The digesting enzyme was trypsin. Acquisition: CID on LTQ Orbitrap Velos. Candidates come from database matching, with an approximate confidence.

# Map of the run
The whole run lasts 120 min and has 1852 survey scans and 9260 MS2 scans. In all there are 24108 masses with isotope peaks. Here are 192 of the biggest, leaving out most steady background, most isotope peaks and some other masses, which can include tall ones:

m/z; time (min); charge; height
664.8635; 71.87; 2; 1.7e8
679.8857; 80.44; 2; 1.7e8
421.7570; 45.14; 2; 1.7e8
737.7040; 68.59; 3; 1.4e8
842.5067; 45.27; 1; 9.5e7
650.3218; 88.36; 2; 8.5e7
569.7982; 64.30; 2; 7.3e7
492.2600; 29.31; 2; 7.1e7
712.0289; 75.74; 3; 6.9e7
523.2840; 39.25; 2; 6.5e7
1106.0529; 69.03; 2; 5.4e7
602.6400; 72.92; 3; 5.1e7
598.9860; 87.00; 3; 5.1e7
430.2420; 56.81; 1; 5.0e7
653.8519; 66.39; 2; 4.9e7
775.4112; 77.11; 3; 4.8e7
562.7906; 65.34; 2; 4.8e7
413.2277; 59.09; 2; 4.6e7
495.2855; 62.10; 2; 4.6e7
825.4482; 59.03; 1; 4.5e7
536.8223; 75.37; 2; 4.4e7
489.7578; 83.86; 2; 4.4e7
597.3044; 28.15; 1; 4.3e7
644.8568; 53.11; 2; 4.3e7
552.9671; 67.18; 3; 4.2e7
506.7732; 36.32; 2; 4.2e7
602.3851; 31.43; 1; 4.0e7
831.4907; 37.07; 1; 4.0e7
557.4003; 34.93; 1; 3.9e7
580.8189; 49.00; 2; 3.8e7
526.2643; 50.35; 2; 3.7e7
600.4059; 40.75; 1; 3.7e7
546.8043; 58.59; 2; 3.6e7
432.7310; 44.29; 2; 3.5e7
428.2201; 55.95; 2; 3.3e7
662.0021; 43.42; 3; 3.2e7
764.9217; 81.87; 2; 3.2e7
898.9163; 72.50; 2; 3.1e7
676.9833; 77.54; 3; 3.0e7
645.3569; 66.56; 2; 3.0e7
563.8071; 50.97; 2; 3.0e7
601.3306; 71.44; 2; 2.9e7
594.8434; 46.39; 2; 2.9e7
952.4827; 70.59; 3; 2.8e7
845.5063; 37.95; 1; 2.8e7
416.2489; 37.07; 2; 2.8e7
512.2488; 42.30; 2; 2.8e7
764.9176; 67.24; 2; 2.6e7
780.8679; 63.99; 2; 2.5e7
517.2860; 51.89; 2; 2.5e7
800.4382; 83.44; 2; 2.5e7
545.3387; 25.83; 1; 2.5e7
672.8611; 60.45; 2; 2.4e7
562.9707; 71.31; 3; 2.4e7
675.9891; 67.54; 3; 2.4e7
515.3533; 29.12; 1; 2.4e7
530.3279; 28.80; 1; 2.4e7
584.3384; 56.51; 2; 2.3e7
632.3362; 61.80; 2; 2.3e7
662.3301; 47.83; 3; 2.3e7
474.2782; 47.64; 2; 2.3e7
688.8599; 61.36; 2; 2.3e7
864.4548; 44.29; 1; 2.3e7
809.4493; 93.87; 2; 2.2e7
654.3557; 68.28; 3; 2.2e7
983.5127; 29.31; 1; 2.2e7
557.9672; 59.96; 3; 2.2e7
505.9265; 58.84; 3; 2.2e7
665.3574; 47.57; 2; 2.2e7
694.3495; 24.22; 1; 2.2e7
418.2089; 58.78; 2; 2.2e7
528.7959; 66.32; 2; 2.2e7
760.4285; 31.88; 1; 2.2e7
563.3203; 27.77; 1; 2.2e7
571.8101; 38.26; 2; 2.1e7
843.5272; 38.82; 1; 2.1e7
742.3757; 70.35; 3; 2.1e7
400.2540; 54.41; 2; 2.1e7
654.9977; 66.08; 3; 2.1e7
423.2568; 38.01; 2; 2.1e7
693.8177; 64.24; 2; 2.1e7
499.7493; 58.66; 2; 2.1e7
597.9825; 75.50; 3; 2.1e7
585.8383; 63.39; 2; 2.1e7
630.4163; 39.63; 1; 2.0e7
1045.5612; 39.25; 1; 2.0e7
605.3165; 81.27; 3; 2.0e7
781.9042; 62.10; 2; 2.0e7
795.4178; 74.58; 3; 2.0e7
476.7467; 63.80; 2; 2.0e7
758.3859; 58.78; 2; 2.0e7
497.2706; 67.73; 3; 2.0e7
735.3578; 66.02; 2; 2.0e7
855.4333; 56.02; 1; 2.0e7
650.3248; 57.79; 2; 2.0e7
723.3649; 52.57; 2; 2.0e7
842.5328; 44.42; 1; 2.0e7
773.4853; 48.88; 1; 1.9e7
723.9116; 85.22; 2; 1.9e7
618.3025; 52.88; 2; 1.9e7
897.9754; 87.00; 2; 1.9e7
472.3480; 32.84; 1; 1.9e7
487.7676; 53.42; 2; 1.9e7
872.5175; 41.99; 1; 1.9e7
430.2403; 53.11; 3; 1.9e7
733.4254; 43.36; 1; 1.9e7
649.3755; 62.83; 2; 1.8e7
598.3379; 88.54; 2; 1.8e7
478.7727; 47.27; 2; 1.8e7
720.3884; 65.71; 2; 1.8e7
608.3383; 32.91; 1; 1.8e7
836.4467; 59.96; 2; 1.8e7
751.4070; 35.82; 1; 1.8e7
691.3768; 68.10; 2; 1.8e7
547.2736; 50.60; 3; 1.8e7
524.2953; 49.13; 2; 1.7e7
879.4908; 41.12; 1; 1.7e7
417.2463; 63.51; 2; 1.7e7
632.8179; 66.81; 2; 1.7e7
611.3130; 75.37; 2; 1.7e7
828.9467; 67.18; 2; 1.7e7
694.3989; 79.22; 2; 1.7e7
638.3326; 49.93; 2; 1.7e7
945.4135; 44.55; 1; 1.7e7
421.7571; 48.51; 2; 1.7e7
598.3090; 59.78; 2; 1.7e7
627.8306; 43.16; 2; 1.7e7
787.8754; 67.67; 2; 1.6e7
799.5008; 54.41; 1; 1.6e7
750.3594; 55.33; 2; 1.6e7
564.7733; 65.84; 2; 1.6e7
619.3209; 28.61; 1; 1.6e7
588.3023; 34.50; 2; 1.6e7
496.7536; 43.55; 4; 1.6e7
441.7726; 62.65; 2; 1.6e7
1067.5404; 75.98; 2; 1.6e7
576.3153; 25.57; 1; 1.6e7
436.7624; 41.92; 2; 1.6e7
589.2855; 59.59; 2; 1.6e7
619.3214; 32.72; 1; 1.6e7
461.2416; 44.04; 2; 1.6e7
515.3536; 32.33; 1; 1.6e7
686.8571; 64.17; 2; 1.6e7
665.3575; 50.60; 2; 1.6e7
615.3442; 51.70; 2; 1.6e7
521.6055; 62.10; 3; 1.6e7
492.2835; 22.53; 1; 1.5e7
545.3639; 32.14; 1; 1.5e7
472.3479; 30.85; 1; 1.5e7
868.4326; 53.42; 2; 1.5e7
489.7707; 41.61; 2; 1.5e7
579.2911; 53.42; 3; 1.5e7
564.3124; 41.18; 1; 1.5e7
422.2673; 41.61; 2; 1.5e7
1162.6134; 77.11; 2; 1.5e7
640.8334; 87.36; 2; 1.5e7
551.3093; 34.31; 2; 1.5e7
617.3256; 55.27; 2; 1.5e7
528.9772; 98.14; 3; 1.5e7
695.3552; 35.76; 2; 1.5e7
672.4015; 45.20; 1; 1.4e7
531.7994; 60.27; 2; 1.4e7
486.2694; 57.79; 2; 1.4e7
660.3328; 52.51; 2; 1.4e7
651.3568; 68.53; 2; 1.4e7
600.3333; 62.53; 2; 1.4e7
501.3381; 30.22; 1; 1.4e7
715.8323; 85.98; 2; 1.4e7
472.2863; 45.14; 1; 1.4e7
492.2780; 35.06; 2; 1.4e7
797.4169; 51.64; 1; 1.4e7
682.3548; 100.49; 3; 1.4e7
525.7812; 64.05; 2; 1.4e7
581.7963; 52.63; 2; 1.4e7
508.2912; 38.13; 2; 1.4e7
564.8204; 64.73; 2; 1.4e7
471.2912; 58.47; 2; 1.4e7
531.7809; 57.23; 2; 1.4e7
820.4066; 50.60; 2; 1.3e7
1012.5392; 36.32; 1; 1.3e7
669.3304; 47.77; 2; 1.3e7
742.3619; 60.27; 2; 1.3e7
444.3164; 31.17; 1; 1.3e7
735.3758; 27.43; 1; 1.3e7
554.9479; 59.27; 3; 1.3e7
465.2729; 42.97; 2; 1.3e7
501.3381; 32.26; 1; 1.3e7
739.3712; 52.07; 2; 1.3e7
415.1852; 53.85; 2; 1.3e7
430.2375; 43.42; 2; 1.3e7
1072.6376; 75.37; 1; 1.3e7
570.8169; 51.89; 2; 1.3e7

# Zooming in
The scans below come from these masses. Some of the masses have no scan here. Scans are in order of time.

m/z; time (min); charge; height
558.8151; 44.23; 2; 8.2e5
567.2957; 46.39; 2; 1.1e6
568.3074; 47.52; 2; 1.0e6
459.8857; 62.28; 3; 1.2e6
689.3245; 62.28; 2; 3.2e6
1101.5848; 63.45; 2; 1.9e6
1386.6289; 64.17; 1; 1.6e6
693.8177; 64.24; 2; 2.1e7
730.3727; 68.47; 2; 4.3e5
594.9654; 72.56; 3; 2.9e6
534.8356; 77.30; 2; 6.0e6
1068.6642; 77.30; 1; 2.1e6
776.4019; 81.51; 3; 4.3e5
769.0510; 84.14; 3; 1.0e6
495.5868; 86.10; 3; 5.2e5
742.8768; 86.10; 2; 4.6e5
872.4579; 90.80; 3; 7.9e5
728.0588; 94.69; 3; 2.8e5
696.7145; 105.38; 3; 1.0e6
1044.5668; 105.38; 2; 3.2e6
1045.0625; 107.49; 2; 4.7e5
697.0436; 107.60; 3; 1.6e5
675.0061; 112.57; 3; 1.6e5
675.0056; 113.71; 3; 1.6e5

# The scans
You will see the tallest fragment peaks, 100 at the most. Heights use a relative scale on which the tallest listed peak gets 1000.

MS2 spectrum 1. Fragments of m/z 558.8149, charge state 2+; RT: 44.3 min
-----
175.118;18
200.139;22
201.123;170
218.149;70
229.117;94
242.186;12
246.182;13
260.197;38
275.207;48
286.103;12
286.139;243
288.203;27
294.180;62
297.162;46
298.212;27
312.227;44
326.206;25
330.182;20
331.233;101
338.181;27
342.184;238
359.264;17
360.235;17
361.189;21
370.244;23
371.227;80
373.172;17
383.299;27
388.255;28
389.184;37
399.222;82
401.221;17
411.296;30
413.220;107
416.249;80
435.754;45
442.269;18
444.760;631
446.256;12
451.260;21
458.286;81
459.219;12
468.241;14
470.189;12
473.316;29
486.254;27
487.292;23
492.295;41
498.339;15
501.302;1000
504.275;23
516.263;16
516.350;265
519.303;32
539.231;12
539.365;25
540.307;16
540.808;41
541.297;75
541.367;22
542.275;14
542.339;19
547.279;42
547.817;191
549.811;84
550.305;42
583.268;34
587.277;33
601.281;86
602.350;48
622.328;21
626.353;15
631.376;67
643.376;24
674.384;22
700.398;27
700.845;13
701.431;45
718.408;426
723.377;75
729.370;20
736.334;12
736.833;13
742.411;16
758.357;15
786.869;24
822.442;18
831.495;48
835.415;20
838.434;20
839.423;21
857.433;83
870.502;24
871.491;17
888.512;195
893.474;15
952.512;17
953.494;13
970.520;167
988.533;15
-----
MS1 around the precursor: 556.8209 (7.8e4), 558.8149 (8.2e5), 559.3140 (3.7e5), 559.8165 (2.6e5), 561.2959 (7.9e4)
Proposed sequence: DLGLSDKQIK (99%)
Fragment ions:
260.197 y(2)
388.255 y(3)
516.350 y(4)
631.376 y(5)
718.408 y(6)
831.495 y(7)
416.249 y(7)^2
888.512 y(8)
444.760 y(8)^2
501.302 y(9)^2
229.117 b(2)
286.139 b(3)
399.222 b(4)
486.254 b(5)
601.281 b(6)
729.370 b(7)
857.433 b(8)
970.520 b(9)
242.186 y(2)-H2O
370.244 y(3)-H2O
371.227 y(3)-NH3
498.339 y(4)-H2O
700.398 y(6)-H2O
870.502 y(8)-H2O
871.491 y(8)-NH3
435.754 y(8)-H2O^2
492.295 y(9)-H2O^2
468.241 b(5)-H2O
583.268 b(6)-H2O
839.423 b(8)-H2O
952.512 b(9)-H2O
953.494 b(9)-NH3
201.123 a(2)
549.811 prec-H2O^2
550.305 prec-NH3^2
373.172 internal-GLSD
459.219 internal-SDKQ

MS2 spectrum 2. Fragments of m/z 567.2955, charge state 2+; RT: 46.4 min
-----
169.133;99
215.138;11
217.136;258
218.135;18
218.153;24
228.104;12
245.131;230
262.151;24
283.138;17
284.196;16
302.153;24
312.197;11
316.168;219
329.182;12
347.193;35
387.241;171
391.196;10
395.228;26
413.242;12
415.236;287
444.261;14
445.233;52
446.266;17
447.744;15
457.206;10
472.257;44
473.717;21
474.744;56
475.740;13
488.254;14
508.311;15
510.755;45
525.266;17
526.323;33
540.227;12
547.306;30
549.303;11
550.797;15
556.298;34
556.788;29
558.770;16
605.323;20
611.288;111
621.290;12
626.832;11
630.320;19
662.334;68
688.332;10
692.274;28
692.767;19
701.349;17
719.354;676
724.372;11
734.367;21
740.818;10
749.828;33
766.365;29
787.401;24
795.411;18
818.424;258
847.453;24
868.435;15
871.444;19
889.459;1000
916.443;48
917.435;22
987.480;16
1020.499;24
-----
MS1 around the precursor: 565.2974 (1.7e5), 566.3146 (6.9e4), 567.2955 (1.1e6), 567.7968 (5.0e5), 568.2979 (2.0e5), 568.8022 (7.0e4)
Proposed sequence: IMAVGDTVEAK (99%)
Fragment ions:
347.193 y(3)
547.306 y(5)
662.334 y(6)
719.354 y(7)
818.424 y(8)
889.459 y(9)
445.233 y(9)^2
1020.499 y(10)
510.755 y(10)^2
245.131 b(2)
316.168 b(3)
415.236 b(4)
472.257 b(5)
688.332 b(7)
787.401 b(8)
916.443 b(9)
987.480 b(10)
329.182 y(3)-H2O
701.349 y(7)-H2O
871.444 y(9)-H2O
217.136 a(2)
387.241 a(4)
444.261 a(5)
302.153 internal-MAV

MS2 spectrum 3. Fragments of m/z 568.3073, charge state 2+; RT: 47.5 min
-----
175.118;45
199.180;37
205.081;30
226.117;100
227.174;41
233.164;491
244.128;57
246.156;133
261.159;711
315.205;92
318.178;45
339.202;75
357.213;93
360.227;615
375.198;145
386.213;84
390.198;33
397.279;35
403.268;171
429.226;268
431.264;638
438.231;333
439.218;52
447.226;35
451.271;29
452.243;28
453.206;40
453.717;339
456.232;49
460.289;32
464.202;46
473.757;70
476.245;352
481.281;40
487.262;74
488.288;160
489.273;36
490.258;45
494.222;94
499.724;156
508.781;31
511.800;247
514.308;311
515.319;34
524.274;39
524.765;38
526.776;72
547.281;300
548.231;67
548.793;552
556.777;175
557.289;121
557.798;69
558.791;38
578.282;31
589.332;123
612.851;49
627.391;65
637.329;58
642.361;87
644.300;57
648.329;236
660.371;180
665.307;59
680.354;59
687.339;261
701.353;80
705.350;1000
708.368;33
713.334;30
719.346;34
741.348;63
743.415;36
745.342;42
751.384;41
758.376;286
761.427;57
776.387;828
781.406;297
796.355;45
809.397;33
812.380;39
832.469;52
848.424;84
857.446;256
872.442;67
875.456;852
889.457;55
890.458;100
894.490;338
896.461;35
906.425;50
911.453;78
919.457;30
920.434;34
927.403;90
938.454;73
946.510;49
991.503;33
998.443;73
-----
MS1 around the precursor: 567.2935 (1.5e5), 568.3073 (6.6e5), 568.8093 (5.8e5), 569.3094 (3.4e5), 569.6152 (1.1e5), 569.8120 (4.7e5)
Proposed sequence: LFVAGTATEAR (99%)
Fragment ions:
175.118 y(1)
246.156 y(2)
375.198 y(3)
476.245 y(4)
547.281 y(5)
648.329 y(6)
705.350 y(7)
776.387 y(8)
875.456 y(9)
438.231 y(9)^2
261.159 b(2)
360.227 b(3)
431.264 b(4)
488.288 b(5)
589.332 b(6)
660.371 b(7)
890.458 b(9)
687.339 y(7)-H2O
758.376 y(8)-H2O
857.446 y(9)-H2O
429.226 y(9)-H2O^2
642.361 b(7)-H2O
872.442 b(9)-H2O
233.164 a(2)
403.268 a(4)
460.289 a(5)
318.178 internal-FVA

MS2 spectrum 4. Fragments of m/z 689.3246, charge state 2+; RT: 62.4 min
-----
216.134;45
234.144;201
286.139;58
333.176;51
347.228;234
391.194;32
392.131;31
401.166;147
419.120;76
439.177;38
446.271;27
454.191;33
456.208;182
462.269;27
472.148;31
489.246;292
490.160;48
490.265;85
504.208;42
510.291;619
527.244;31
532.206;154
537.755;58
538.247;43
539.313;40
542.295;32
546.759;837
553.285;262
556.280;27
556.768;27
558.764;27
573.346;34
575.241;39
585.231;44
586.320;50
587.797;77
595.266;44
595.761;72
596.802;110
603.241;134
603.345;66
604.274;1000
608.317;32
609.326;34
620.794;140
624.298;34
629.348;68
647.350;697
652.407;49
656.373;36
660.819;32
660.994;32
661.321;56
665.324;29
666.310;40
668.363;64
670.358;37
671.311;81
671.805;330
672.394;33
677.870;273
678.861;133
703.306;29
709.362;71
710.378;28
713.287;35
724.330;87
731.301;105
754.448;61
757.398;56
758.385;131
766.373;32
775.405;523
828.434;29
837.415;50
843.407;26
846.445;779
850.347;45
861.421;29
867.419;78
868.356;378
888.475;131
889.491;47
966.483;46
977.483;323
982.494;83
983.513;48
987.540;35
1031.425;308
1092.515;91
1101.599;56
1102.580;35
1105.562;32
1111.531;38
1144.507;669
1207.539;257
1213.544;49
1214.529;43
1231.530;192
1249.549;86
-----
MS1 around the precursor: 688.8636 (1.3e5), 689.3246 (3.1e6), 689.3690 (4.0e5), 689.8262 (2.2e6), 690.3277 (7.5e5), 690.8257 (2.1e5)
Proposed sequence: GIDDMAQHYLSK (99%)
Fragment ions:
234.144 y(2)
347.228 y(3)
510.291 y(4)
647.350 y(5)
775.405 y(6)
846.445 y(7)
977.483 y(8)
489.246 y(8)^2
1092.515 y(9)
546.759 y(9)^2
1207.539 y(10)
604.274 y(10)^2
660.819 y(11)^2
286.139 b(3)
401.166 b(4)
532.206 b(5)
603.241 b(6)
731.301 b(7)
868.356 b(8)
1031.425 b(9)
1144.507 b(10)
1231.530 b(11)
216.134 y(2)-H2O
757.398 y(6)-H2O
758.385 y(6)-NH3
828.434 y(7)-H2O
537.755 y(9)-H2O^2
538.247 y(9)-NH3^2
595.266 y(10)-H2O^2
595.761 y(10)-NH3^2
585.231 b(6)-H2O
713.287 b(7)-H2O
850.347 b(8)-H2O
504.208 a(5)
703.306 a(7)

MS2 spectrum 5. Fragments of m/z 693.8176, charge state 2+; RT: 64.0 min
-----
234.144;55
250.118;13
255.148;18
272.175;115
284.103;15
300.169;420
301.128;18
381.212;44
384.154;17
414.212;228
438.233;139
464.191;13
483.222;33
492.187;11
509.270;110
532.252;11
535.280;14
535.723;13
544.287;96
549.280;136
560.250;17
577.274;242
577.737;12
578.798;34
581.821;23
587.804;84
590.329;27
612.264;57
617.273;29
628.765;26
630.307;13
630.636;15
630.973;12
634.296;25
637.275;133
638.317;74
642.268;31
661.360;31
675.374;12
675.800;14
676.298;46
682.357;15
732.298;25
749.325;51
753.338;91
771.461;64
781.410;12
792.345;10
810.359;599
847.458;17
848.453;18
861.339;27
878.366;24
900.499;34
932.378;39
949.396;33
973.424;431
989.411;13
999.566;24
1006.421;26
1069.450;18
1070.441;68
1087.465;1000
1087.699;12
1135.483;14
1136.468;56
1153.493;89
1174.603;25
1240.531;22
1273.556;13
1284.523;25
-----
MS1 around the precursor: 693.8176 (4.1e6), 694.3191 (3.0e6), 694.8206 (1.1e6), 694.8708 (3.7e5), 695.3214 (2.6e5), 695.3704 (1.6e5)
Proposed sequence: LWNYGDEAGFSK (99%)
Fragment ions:
234.144 y(2)
381.212 y(3)
438.233 y(4)
509.270 y(5)
638.317 y(6)
753.338 y(7)
810.359 y(8)
973.424 y(9)
1087.465 y(10)
637.275 y(11)^2
300.169 b(2)
414.212 b(3)
577.274 b(4)
634.296 b(5)
749.325 b(6)
878.366 b(7)
949.396 b(8)
1006.421 b(9)
1153.493 b(10)
1240.531 b(11)
792.345 y(8)-H2O
1069.450 y(10)-H2O
1070.441 y(10)-NH3
535.723 y(10)-NH3^2
628.765 y(11)-NH3^2
560.250 b(4)-NH3
617.273 b(5)-NH3
732.298 b(6)-NH3
861.339 b(7)-NH3
932.378 b(8)-NH3
1135.483 b(10)-H2O
1136.468 b(10)-NH3
272.175 a(2)
549.280 a(4)
301.128 internal-WN
464.191 internal-WNY

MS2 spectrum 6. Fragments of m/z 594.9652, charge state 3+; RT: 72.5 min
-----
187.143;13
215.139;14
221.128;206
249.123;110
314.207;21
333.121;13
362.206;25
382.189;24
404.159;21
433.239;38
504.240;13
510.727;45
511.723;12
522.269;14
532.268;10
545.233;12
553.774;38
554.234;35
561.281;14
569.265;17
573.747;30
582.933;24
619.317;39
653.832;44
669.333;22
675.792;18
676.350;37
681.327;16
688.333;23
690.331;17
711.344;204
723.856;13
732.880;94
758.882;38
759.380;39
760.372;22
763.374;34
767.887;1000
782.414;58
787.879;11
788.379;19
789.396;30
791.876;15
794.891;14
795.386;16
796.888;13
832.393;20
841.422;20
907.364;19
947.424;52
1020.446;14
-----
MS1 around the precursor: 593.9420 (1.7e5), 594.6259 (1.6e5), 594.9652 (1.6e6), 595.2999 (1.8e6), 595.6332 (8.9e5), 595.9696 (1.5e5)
Proposed sequence: VYYRDPEDVIDEIR selected as M+1 (45%); or TVEDSRLMRYLDER (15%); or something unlisted (40%)
More than one peptide fits the precursor and some of the fragments.
Fragment ions (top candidate):
532.268 y(4)
760.372 y(12)^2
569.265 b(9)^2
1020.446 b(8)-H2O
510.727 b(8)-H2O^2
795.386 b(13)-H2O^2

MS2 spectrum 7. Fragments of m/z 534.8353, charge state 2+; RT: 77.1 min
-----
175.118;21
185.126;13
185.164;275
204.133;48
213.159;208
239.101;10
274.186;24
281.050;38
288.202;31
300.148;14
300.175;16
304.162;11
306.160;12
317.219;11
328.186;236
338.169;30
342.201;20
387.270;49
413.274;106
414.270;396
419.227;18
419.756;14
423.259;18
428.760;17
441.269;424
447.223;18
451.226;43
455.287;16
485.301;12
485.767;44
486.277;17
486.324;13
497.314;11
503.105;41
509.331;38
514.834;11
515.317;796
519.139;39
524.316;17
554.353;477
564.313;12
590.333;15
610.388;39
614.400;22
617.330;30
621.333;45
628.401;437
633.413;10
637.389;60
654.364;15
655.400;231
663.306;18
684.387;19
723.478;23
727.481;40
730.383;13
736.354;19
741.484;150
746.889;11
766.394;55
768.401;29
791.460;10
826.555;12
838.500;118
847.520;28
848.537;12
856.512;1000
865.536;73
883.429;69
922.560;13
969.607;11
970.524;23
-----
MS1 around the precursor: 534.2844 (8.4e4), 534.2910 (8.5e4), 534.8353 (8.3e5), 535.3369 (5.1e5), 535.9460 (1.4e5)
Proposed sequence: VIDLLTPIGK (99%)
Fragment ions:
204.133 y(2)
317.219 y(3)
414.270 y(4)
515.317 y(5)
628.401 y(6)
741.484 y(7)
856.512 y(8)
428.760 y(8)^2
485.301 y(9)^2
213.159 b(2)
328.186 b(3)
441.269 b(4)
554.353 b(5)
655.400 b(6)
865.536 b(8)
922.560 b(9)
610.388 y(6)-H2O
723.478 y(7)-H2O
838.500 y(8)-H2O
419.756 y(8)-H2O^2
423.259 b(4)-H2O
637.389 b(6)-H2O
847.520 b(8)-H2O
185.164 a(2)
413.274 a(4)
342.201 internal-IDL
455.287 internal-IDLL

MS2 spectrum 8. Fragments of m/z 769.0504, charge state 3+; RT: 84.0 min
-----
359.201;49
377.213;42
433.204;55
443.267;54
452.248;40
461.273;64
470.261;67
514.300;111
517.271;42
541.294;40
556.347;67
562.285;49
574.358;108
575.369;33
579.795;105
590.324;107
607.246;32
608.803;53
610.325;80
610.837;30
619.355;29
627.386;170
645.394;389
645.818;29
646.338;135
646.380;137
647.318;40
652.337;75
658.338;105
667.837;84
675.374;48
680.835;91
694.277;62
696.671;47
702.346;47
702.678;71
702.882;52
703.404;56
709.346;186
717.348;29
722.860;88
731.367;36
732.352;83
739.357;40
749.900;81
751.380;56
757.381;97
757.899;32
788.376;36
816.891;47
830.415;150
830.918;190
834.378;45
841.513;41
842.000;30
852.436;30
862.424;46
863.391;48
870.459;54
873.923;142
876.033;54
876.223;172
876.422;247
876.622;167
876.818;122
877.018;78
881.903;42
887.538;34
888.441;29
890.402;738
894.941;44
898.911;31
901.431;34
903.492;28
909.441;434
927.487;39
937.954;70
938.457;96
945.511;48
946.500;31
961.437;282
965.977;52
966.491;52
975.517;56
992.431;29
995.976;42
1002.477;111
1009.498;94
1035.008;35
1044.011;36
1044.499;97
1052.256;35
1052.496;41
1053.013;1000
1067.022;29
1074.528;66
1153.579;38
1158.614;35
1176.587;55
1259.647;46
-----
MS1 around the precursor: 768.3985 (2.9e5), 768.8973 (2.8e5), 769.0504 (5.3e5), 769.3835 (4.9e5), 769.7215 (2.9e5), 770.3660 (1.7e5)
Proposed sequence: TVSSIASELGAMRENIEDVQR (99%)
Fragment ions:
517.271 y(4)
1002.477 y(8)
579.795 y(9)^2
680.835 y(11)^2
709.346 y(12)^2
873.923 y(15)^2
909.441 y(16)^2
965.977 y(17)^2
1009.498 y(18)^2
1053.013 y(19)^2
702.346 y(19)^3
646.338 b(7)
652.337 b(13)^2
830.415 b(16)^2
894.941 b(17)^2
1044.011 y(19)-H2O^2
1044.499 y(19)-NH3^2
470.261 b(5)-H2O
541.294 b(6)-H2O
870.459 b(9)-H2O
702.678 y(19)^3 isotope
830.918 b(16)^2 isotope

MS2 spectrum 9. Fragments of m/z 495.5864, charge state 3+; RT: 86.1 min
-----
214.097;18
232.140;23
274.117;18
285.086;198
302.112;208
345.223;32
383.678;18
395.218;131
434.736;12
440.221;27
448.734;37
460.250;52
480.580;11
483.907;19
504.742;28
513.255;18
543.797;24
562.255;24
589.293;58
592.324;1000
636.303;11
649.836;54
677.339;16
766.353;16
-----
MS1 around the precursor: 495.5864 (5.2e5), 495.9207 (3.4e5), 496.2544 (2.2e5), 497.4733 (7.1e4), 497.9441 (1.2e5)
Proposed sequence: WDPVRELEDLGR (99%)
Fragment ions:
232.140 y(2)
345.223 y(3)
460.250 y(4)
589.293 y(5)
543.797 y(9)^2
592.324 y(10)^2
395.218 y(10)^3
649.836 y(11)^2
302.112 b(2)
448.734 b(7)^2
513.255 b(8)^2
766.353 b(6)-NH3
383.678 b(6)-NH3^2
440.221 b(7)-NH3^2
504.742 b(8)-NH3^2
562.255 b(9)-NH3^2
274.117 a(2)

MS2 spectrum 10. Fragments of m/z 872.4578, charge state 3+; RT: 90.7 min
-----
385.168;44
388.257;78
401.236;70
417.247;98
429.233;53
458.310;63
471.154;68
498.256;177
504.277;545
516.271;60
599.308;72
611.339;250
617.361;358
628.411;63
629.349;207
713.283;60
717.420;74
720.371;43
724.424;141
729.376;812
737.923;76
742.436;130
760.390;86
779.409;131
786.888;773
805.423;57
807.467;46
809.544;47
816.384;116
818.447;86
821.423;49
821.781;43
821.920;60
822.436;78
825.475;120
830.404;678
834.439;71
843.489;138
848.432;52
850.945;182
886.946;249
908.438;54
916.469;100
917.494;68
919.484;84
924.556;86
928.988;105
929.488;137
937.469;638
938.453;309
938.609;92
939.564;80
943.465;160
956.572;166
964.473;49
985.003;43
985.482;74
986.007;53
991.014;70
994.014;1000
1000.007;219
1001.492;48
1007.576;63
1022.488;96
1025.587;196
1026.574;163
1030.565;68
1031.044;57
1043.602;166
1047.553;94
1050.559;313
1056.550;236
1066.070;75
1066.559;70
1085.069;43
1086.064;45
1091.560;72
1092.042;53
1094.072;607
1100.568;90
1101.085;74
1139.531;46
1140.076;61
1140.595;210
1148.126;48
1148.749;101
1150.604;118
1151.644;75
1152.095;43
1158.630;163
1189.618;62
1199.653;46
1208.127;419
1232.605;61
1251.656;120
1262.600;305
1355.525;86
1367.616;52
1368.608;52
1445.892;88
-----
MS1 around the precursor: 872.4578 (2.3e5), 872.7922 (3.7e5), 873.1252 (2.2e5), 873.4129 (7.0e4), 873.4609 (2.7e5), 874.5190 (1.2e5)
Proposed sequence: LSDLSIITLSDPKEQ[Deamidated]DELLSIER (95%)
Fragment ions:
417.247 y(3)
504.277 y(4)
617.361 y(5)
1232.605 y(10)
729.376 y(12)^2
786.888 y(13)^2
830.404 y(14)^2
886.946 y(15)^2
937.469 y(16)^2
994.014 y(17)^2
1050.559 y(18)^2
1094.072 y(19)^2
1150.604 y(20)^2
1208.127 y(21)^2
1251.656 y(22)^2
429.233 b(4)
516.271 b(5)
629.349 b(6)
742.436 b(7)
843.489 b(8)
956.572 b(9)
1043.602 b(10)
1158.630 b(11)
821.423 b(15)^2
943.465 b(17)^2
1000.007 b(18)^2
1056.550 b(19)^2
720.371 y(12)-H2O^2
985.003 y(17)-H2O^2
985.482 y(17)-NH3^2
1085.069 y(19)-H2O^2
498.256 b(5)-H2O
611.339 b(6)-H2O
724.424 b(7)-H2O
825.475 b(8)-H2O
1025.587 b(10)-H2O
1140.595 b(11)-H2O
991.014 b(18)-H2O^2
1047.553 b(19)-H2O^2
1091.560 b(20)-NH3^2
401.236 a(4)
821.920 b(15)^2 isotope

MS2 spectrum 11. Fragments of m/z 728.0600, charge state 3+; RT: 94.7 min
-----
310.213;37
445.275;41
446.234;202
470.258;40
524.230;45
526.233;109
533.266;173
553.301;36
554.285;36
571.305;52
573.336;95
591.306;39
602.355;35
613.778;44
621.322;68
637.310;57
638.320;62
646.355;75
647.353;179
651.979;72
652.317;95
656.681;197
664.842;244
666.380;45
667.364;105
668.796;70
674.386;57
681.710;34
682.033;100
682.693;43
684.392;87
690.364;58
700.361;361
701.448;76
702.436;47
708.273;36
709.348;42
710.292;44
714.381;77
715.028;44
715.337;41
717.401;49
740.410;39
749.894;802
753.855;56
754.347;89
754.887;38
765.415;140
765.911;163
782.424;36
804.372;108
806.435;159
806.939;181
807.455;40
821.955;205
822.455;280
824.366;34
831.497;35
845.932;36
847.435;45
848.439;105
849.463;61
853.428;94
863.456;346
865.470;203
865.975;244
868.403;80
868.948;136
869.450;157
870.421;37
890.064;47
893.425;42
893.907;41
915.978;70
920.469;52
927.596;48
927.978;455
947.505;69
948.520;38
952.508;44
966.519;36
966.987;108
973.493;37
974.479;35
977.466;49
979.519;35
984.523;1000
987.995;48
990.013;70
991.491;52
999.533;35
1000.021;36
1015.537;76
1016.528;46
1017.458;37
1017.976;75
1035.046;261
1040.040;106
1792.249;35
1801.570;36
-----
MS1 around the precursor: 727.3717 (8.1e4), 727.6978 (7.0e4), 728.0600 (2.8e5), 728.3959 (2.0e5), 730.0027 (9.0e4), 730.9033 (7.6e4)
Proposed sequence: ITIENIVASTSLAEHLDLSR (99%)
Fragment ions:
740.410 y(6)
869.450 y(7)
621.322 y(11)^2
664.842 y(12)^2
700.361 y(13)^2
749.894 y(14)^2
806.435 y(15)^2
863.456 y(16)^2
927.978 y(17)^2
984.523 y(18)^2
656.681 y(18)^3
1035.046 y(19)^2
690.364 y(19)^3
571.305 b(5)
684.392 b(6)
310.213 b(3)-H2O
553.301 b(5)-H2O
554.285 b(5)-NH3
666.380 b(6)-H2O
667.364 b(6)-NH3
952.508 b(18)-NH3^2
470.258 internal-IENI
806.939 y(15)^2 isotope

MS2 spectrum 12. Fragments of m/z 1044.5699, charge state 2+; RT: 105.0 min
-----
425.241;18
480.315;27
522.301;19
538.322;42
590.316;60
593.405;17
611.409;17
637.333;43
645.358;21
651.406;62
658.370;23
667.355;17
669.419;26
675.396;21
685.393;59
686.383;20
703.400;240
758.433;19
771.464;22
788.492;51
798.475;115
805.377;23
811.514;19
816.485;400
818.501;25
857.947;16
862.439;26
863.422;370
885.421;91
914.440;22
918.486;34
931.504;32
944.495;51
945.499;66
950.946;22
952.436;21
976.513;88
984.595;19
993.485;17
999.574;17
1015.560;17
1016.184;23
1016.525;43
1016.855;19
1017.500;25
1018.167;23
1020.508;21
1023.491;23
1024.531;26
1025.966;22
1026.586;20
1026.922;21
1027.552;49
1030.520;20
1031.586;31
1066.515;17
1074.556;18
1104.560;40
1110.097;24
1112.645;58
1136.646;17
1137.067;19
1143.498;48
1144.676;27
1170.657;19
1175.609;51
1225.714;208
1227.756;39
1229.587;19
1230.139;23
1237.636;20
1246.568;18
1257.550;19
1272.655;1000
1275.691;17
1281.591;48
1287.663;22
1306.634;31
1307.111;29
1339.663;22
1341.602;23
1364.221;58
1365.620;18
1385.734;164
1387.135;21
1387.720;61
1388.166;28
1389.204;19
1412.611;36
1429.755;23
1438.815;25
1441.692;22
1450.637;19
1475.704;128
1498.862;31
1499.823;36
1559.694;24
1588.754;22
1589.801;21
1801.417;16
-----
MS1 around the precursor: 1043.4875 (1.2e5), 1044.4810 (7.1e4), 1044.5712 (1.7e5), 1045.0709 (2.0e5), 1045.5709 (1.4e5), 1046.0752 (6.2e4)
Proposed sequence: ILFSEILPAQIPFSEIN[Deamidated]R (90%)
Fragment ions:
863.422 y(7)
976.513 y(8)
1104.560 y(9)
1175.609 y(10)
1272.655 y(11)
1385.734 y(12)
857.947 y(15)^2
931.504 y(16)^2
590.316 b(5)
703.400 b(6)
816.485 b(7)
984.595 b(9)
1112.645 b(10)
1225.714 b(11)
685.393 b(6)-H2O
798.475 b(7)-H2O
788.492 a(7)

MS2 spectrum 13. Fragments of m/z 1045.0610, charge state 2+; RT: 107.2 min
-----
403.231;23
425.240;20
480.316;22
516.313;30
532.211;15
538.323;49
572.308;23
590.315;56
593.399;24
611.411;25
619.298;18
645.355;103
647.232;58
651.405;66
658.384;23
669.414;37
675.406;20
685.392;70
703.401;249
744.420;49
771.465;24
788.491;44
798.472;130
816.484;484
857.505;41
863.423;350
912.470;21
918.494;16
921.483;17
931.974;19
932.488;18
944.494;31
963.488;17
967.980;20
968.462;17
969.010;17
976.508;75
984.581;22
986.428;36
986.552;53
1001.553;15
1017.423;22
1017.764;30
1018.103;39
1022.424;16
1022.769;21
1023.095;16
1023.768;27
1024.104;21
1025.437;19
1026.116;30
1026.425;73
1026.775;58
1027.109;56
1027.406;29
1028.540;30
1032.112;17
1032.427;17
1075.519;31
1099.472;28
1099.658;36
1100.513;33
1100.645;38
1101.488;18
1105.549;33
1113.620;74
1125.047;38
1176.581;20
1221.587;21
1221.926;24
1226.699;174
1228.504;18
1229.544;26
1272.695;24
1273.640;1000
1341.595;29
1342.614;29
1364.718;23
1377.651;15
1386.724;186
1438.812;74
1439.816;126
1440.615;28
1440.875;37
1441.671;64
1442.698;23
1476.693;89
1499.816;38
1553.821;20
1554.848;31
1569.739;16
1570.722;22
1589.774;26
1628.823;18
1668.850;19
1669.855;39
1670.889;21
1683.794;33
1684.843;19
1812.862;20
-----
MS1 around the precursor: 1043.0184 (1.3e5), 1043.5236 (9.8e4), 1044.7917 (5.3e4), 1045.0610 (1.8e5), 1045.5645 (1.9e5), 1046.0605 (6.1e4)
Relative to scan 12, the neutral mass is about 0.98 Da heavier. Shared peaks include that scan's b(5), b(6), b(7), b(9), y(7) and y(8). Moved by the same mass: scan 12's b(10) to 1113.620, b(11) to 1226.699, y(9) to 1105.549, y(10) to 1176.581, y(11) to 1273.640.
Proposed sequence: ILFSEILPAQ[Deamidated]IPFSEIN[Deamidated]R (99%)
Fragment ions:
403.231 y(3)
619.298 y(5)
863.423 y(7)
976.508 y(8)
1105.549 y(9)
1176.581 y(10)
1273.640 y(11)
1386.724 y(12)
1499.816 y(13)
1628.823 y(14)
931.974 y(16)^2
590.315 b(5)
703.401 b(6)
816.484 b(7)
984.581 b(9)
1113.620 b(10)
1226.699 b(11)
572.308 b(5)-H2O
685.392 b(6)-H2O
798.472 b(7)-H2O
1669.855 b(15)-NH3
675.406 a(6)
788.491 a(7)

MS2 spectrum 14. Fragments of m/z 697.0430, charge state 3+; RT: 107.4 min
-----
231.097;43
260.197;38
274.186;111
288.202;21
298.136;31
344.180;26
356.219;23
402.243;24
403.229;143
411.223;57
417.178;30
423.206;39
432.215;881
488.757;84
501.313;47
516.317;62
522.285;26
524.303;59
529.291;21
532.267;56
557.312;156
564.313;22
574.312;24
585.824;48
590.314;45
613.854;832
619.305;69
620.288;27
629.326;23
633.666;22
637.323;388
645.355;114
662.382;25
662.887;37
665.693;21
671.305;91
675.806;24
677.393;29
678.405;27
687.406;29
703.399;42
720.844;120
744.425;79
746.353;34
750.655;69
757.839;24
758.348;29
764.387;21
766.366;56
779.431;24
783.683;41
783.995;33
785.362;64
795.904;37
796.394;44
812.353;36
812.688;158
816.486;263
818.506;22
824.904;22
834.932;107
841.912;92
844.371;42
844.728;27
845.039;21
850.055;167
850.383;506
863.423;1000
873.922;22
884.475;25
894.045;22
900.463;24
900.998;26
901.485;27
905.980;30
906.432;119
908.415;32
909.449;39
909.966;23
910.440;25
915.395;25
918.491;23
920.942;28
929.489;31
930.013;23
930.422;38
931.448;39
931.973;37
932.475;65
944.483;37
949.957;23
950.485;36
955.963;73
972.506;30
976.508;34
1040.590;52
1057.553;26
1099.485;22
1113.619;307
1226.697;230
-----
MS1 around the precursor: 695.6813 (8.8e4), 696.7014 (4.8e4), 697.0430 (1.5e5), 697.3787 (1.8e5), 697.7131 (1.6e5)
The same neutral mass as scan 13, at another charge and at about the same time. The peaks in common include scan 13's b(7), b(10), b(11), y(3), y(5), y(7), y(8) and y(16)^2.
Proposed sequence: ILFSEILPAQ[Deamidated]IPFSEIN[Deamidated]R (95%)
Fragment ions:
403.229 y(3)
532.267 y(4)
619.305 y(5)
766.366 y(6)
863.423 y(7)
432.215 y(7)^2
976.508 y(8)
488.757 y(8)^2
637.323 y(11)^2
931.973 y(16)^2
590.314 b(5)
703.399 b(6)
816.486 b(7)
1113.619 b(10)
1226.697 b(11)
423.206 y(7)-H2O^2
298.136 internal-PAQ[Deamidated]
356.219 internal-EIL
411.223 internal-LPAQ[Deamidated]
932.475 y(16)^2 isotope

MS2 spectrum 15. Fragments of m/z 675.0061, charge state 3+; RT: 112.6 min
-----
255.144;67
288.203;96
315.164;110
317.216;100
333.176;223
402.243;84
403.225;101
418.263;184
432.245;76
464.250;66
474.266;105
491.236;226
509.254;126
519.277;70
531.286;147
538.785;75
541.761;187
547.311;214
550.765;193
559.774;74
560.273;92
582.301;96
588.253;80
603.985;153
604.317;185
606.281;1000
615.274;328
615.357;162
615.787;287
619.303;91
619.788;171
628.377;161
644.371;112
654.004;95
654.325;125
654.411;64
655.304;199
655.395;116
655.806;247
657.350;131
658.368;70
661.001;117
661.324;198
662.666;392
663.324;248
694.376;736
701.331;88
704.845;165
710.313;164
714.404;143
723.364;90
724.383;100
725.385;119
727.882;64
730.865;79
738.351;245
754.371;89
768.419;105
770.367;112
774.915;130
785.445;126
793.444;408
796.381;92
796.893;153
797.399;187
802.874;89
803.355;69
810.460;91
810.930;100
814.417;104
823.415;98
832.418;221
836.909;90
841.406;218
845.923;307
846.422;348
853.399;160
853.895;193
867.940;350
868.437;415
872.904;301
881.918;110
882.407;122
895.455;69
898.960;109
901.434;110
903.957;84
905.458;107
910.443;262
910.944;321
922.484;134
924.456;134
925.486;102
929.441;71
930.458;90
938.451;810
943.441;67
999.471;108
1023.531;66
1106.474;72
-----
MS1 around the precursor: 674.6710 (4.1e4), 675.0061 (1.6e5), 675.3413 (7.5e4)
Proposed sequence: SSLDLVVAGTADAIM[Oxidation]MVEGK (60%); or SSLDLVVAGTADAIMM[Oxidation]VEGK (30%)
The doubt is over which residue is modified.
Fragment ions (top candidate):
333.176 y(3)
432.245 y(4)
710.313 y(6)
823.415 y(7)
619.788 y(12)^2
655.304 y(13)^2
704.845 y(14)^2
754.371 y(15)^2
810.930 y(16)^2
868.437 y(17)^2
714.404 b(7)
785.445 b(8)
315.164 y(3)-H2O
925.486 b(10)-H2O
655.806 y(13)^2 isotope

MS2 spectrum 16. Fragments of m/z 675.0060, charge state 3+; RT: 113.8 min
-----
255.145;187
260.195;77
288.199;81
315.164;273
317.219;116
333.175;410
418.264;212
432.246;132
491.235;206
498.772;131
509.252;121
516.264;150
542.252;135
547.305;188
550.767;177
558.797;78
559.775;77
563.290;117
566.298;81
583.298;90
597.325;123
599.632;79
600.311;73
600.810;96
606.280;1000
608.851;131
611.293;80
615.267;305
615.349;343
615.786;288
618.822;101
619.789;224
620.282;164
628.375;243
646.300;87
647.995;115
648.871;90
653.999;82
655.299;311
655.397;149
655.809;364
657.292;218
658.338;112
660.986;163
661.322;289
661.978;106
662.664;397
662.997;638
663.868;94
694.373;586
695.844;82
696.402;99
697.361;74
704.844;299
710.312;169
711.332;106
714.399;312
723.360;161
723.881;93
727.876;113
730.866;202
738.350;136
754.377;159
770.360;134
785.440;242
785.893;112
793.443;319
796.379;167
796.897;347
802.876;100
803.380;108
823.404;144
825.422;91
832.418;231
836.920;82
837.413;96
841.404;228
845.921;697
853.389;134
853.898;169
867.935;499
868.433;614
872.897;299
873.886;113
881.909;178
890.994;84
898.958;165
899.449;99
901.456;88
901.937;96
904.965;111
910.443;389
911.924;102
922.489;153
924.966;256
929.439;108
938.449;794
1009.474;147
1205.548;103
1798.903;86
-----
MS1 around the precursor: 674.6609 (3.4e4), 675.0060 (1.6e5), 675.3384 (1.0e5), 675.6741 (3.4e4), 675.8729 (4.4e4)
Proposed sequence: SSLDLVVAGTADAIM[Oxidation]MVEGK (98%)
Fragment ions:
333.175 y(3)
432.246 y(4)
563.290 y(5)
710.312 y(6)
823.404 y(7)
1009.474 y(9)
619.789 y(12)^2
655.299 y(13)^2
704.844 y(14)^2
754.377 y(15)^2
868.433 y(17)^2
924.966 y(18)^2
516.264 b(5)
714.399 b(7)
785.440 b(8)
315.164 y(3)-H2O
646.300 y(13)-H2O^2
695.844 y(14)-H2O^2
597.325 b(6)-H2O
696.402 b(7)-H2O
491.235 internal-IM[Oxidation]MV

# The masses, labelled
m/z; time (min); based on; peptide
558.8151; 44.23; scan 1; DLGLSDKQIK
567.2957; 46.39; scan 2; IMAVGDTVEAK
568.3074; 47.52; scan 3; LFVAGTATEAR
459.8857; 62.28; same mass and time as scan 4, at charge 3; GIDDMAQHYLSK
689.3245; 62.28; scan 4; GIDDMAQHYLSK
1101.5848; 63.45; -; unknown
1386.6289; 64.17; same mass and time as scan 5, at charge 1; LWNYGDEAGFSK
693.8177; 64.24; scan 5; LWNYGDEAGFSK
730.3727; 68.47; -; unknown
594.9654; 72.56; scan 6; VYYRDPEDVIDEIR selected as M+1 (only a guess)
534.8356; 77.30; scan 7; VIDLLTPIGK
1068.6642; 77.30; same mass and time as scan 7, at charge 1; VIDLLTPIGK
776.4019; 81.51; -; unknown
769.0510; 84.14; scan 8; TVSSIASELGAMRENIEDVQR
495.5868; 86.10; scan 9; WDPVRELEDLGR
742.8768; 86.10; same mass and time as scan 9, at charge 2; WDPVRELEDLGR
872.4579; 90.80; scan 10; LSDLSIITLSDPKEQ[Deamidated]DELLSIER
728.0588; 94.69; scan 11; ITIENIVASTSLAEHLDLSR
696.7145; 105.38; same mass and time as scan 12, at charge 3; ILFSEILPAQIPFSEIN[Deamidated]R
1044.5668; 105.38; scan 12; ILFSEILPAQIPFSEIN[Deamidated]R
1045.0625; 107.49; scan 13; ILFSEILPAQ[Deamidated]IPFSEIN[Deamidated]R
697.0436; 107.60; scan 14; ILFSEILPAQ[Deamidated]IPFSEIN[Deamidated]R
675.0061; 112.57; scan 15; SSLDLVVAGTADAIM[Oxidation]MVEGK (site uncertain)
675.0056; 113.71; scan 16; SSLDLVVAGTADAIM[Oxidation]MVEGK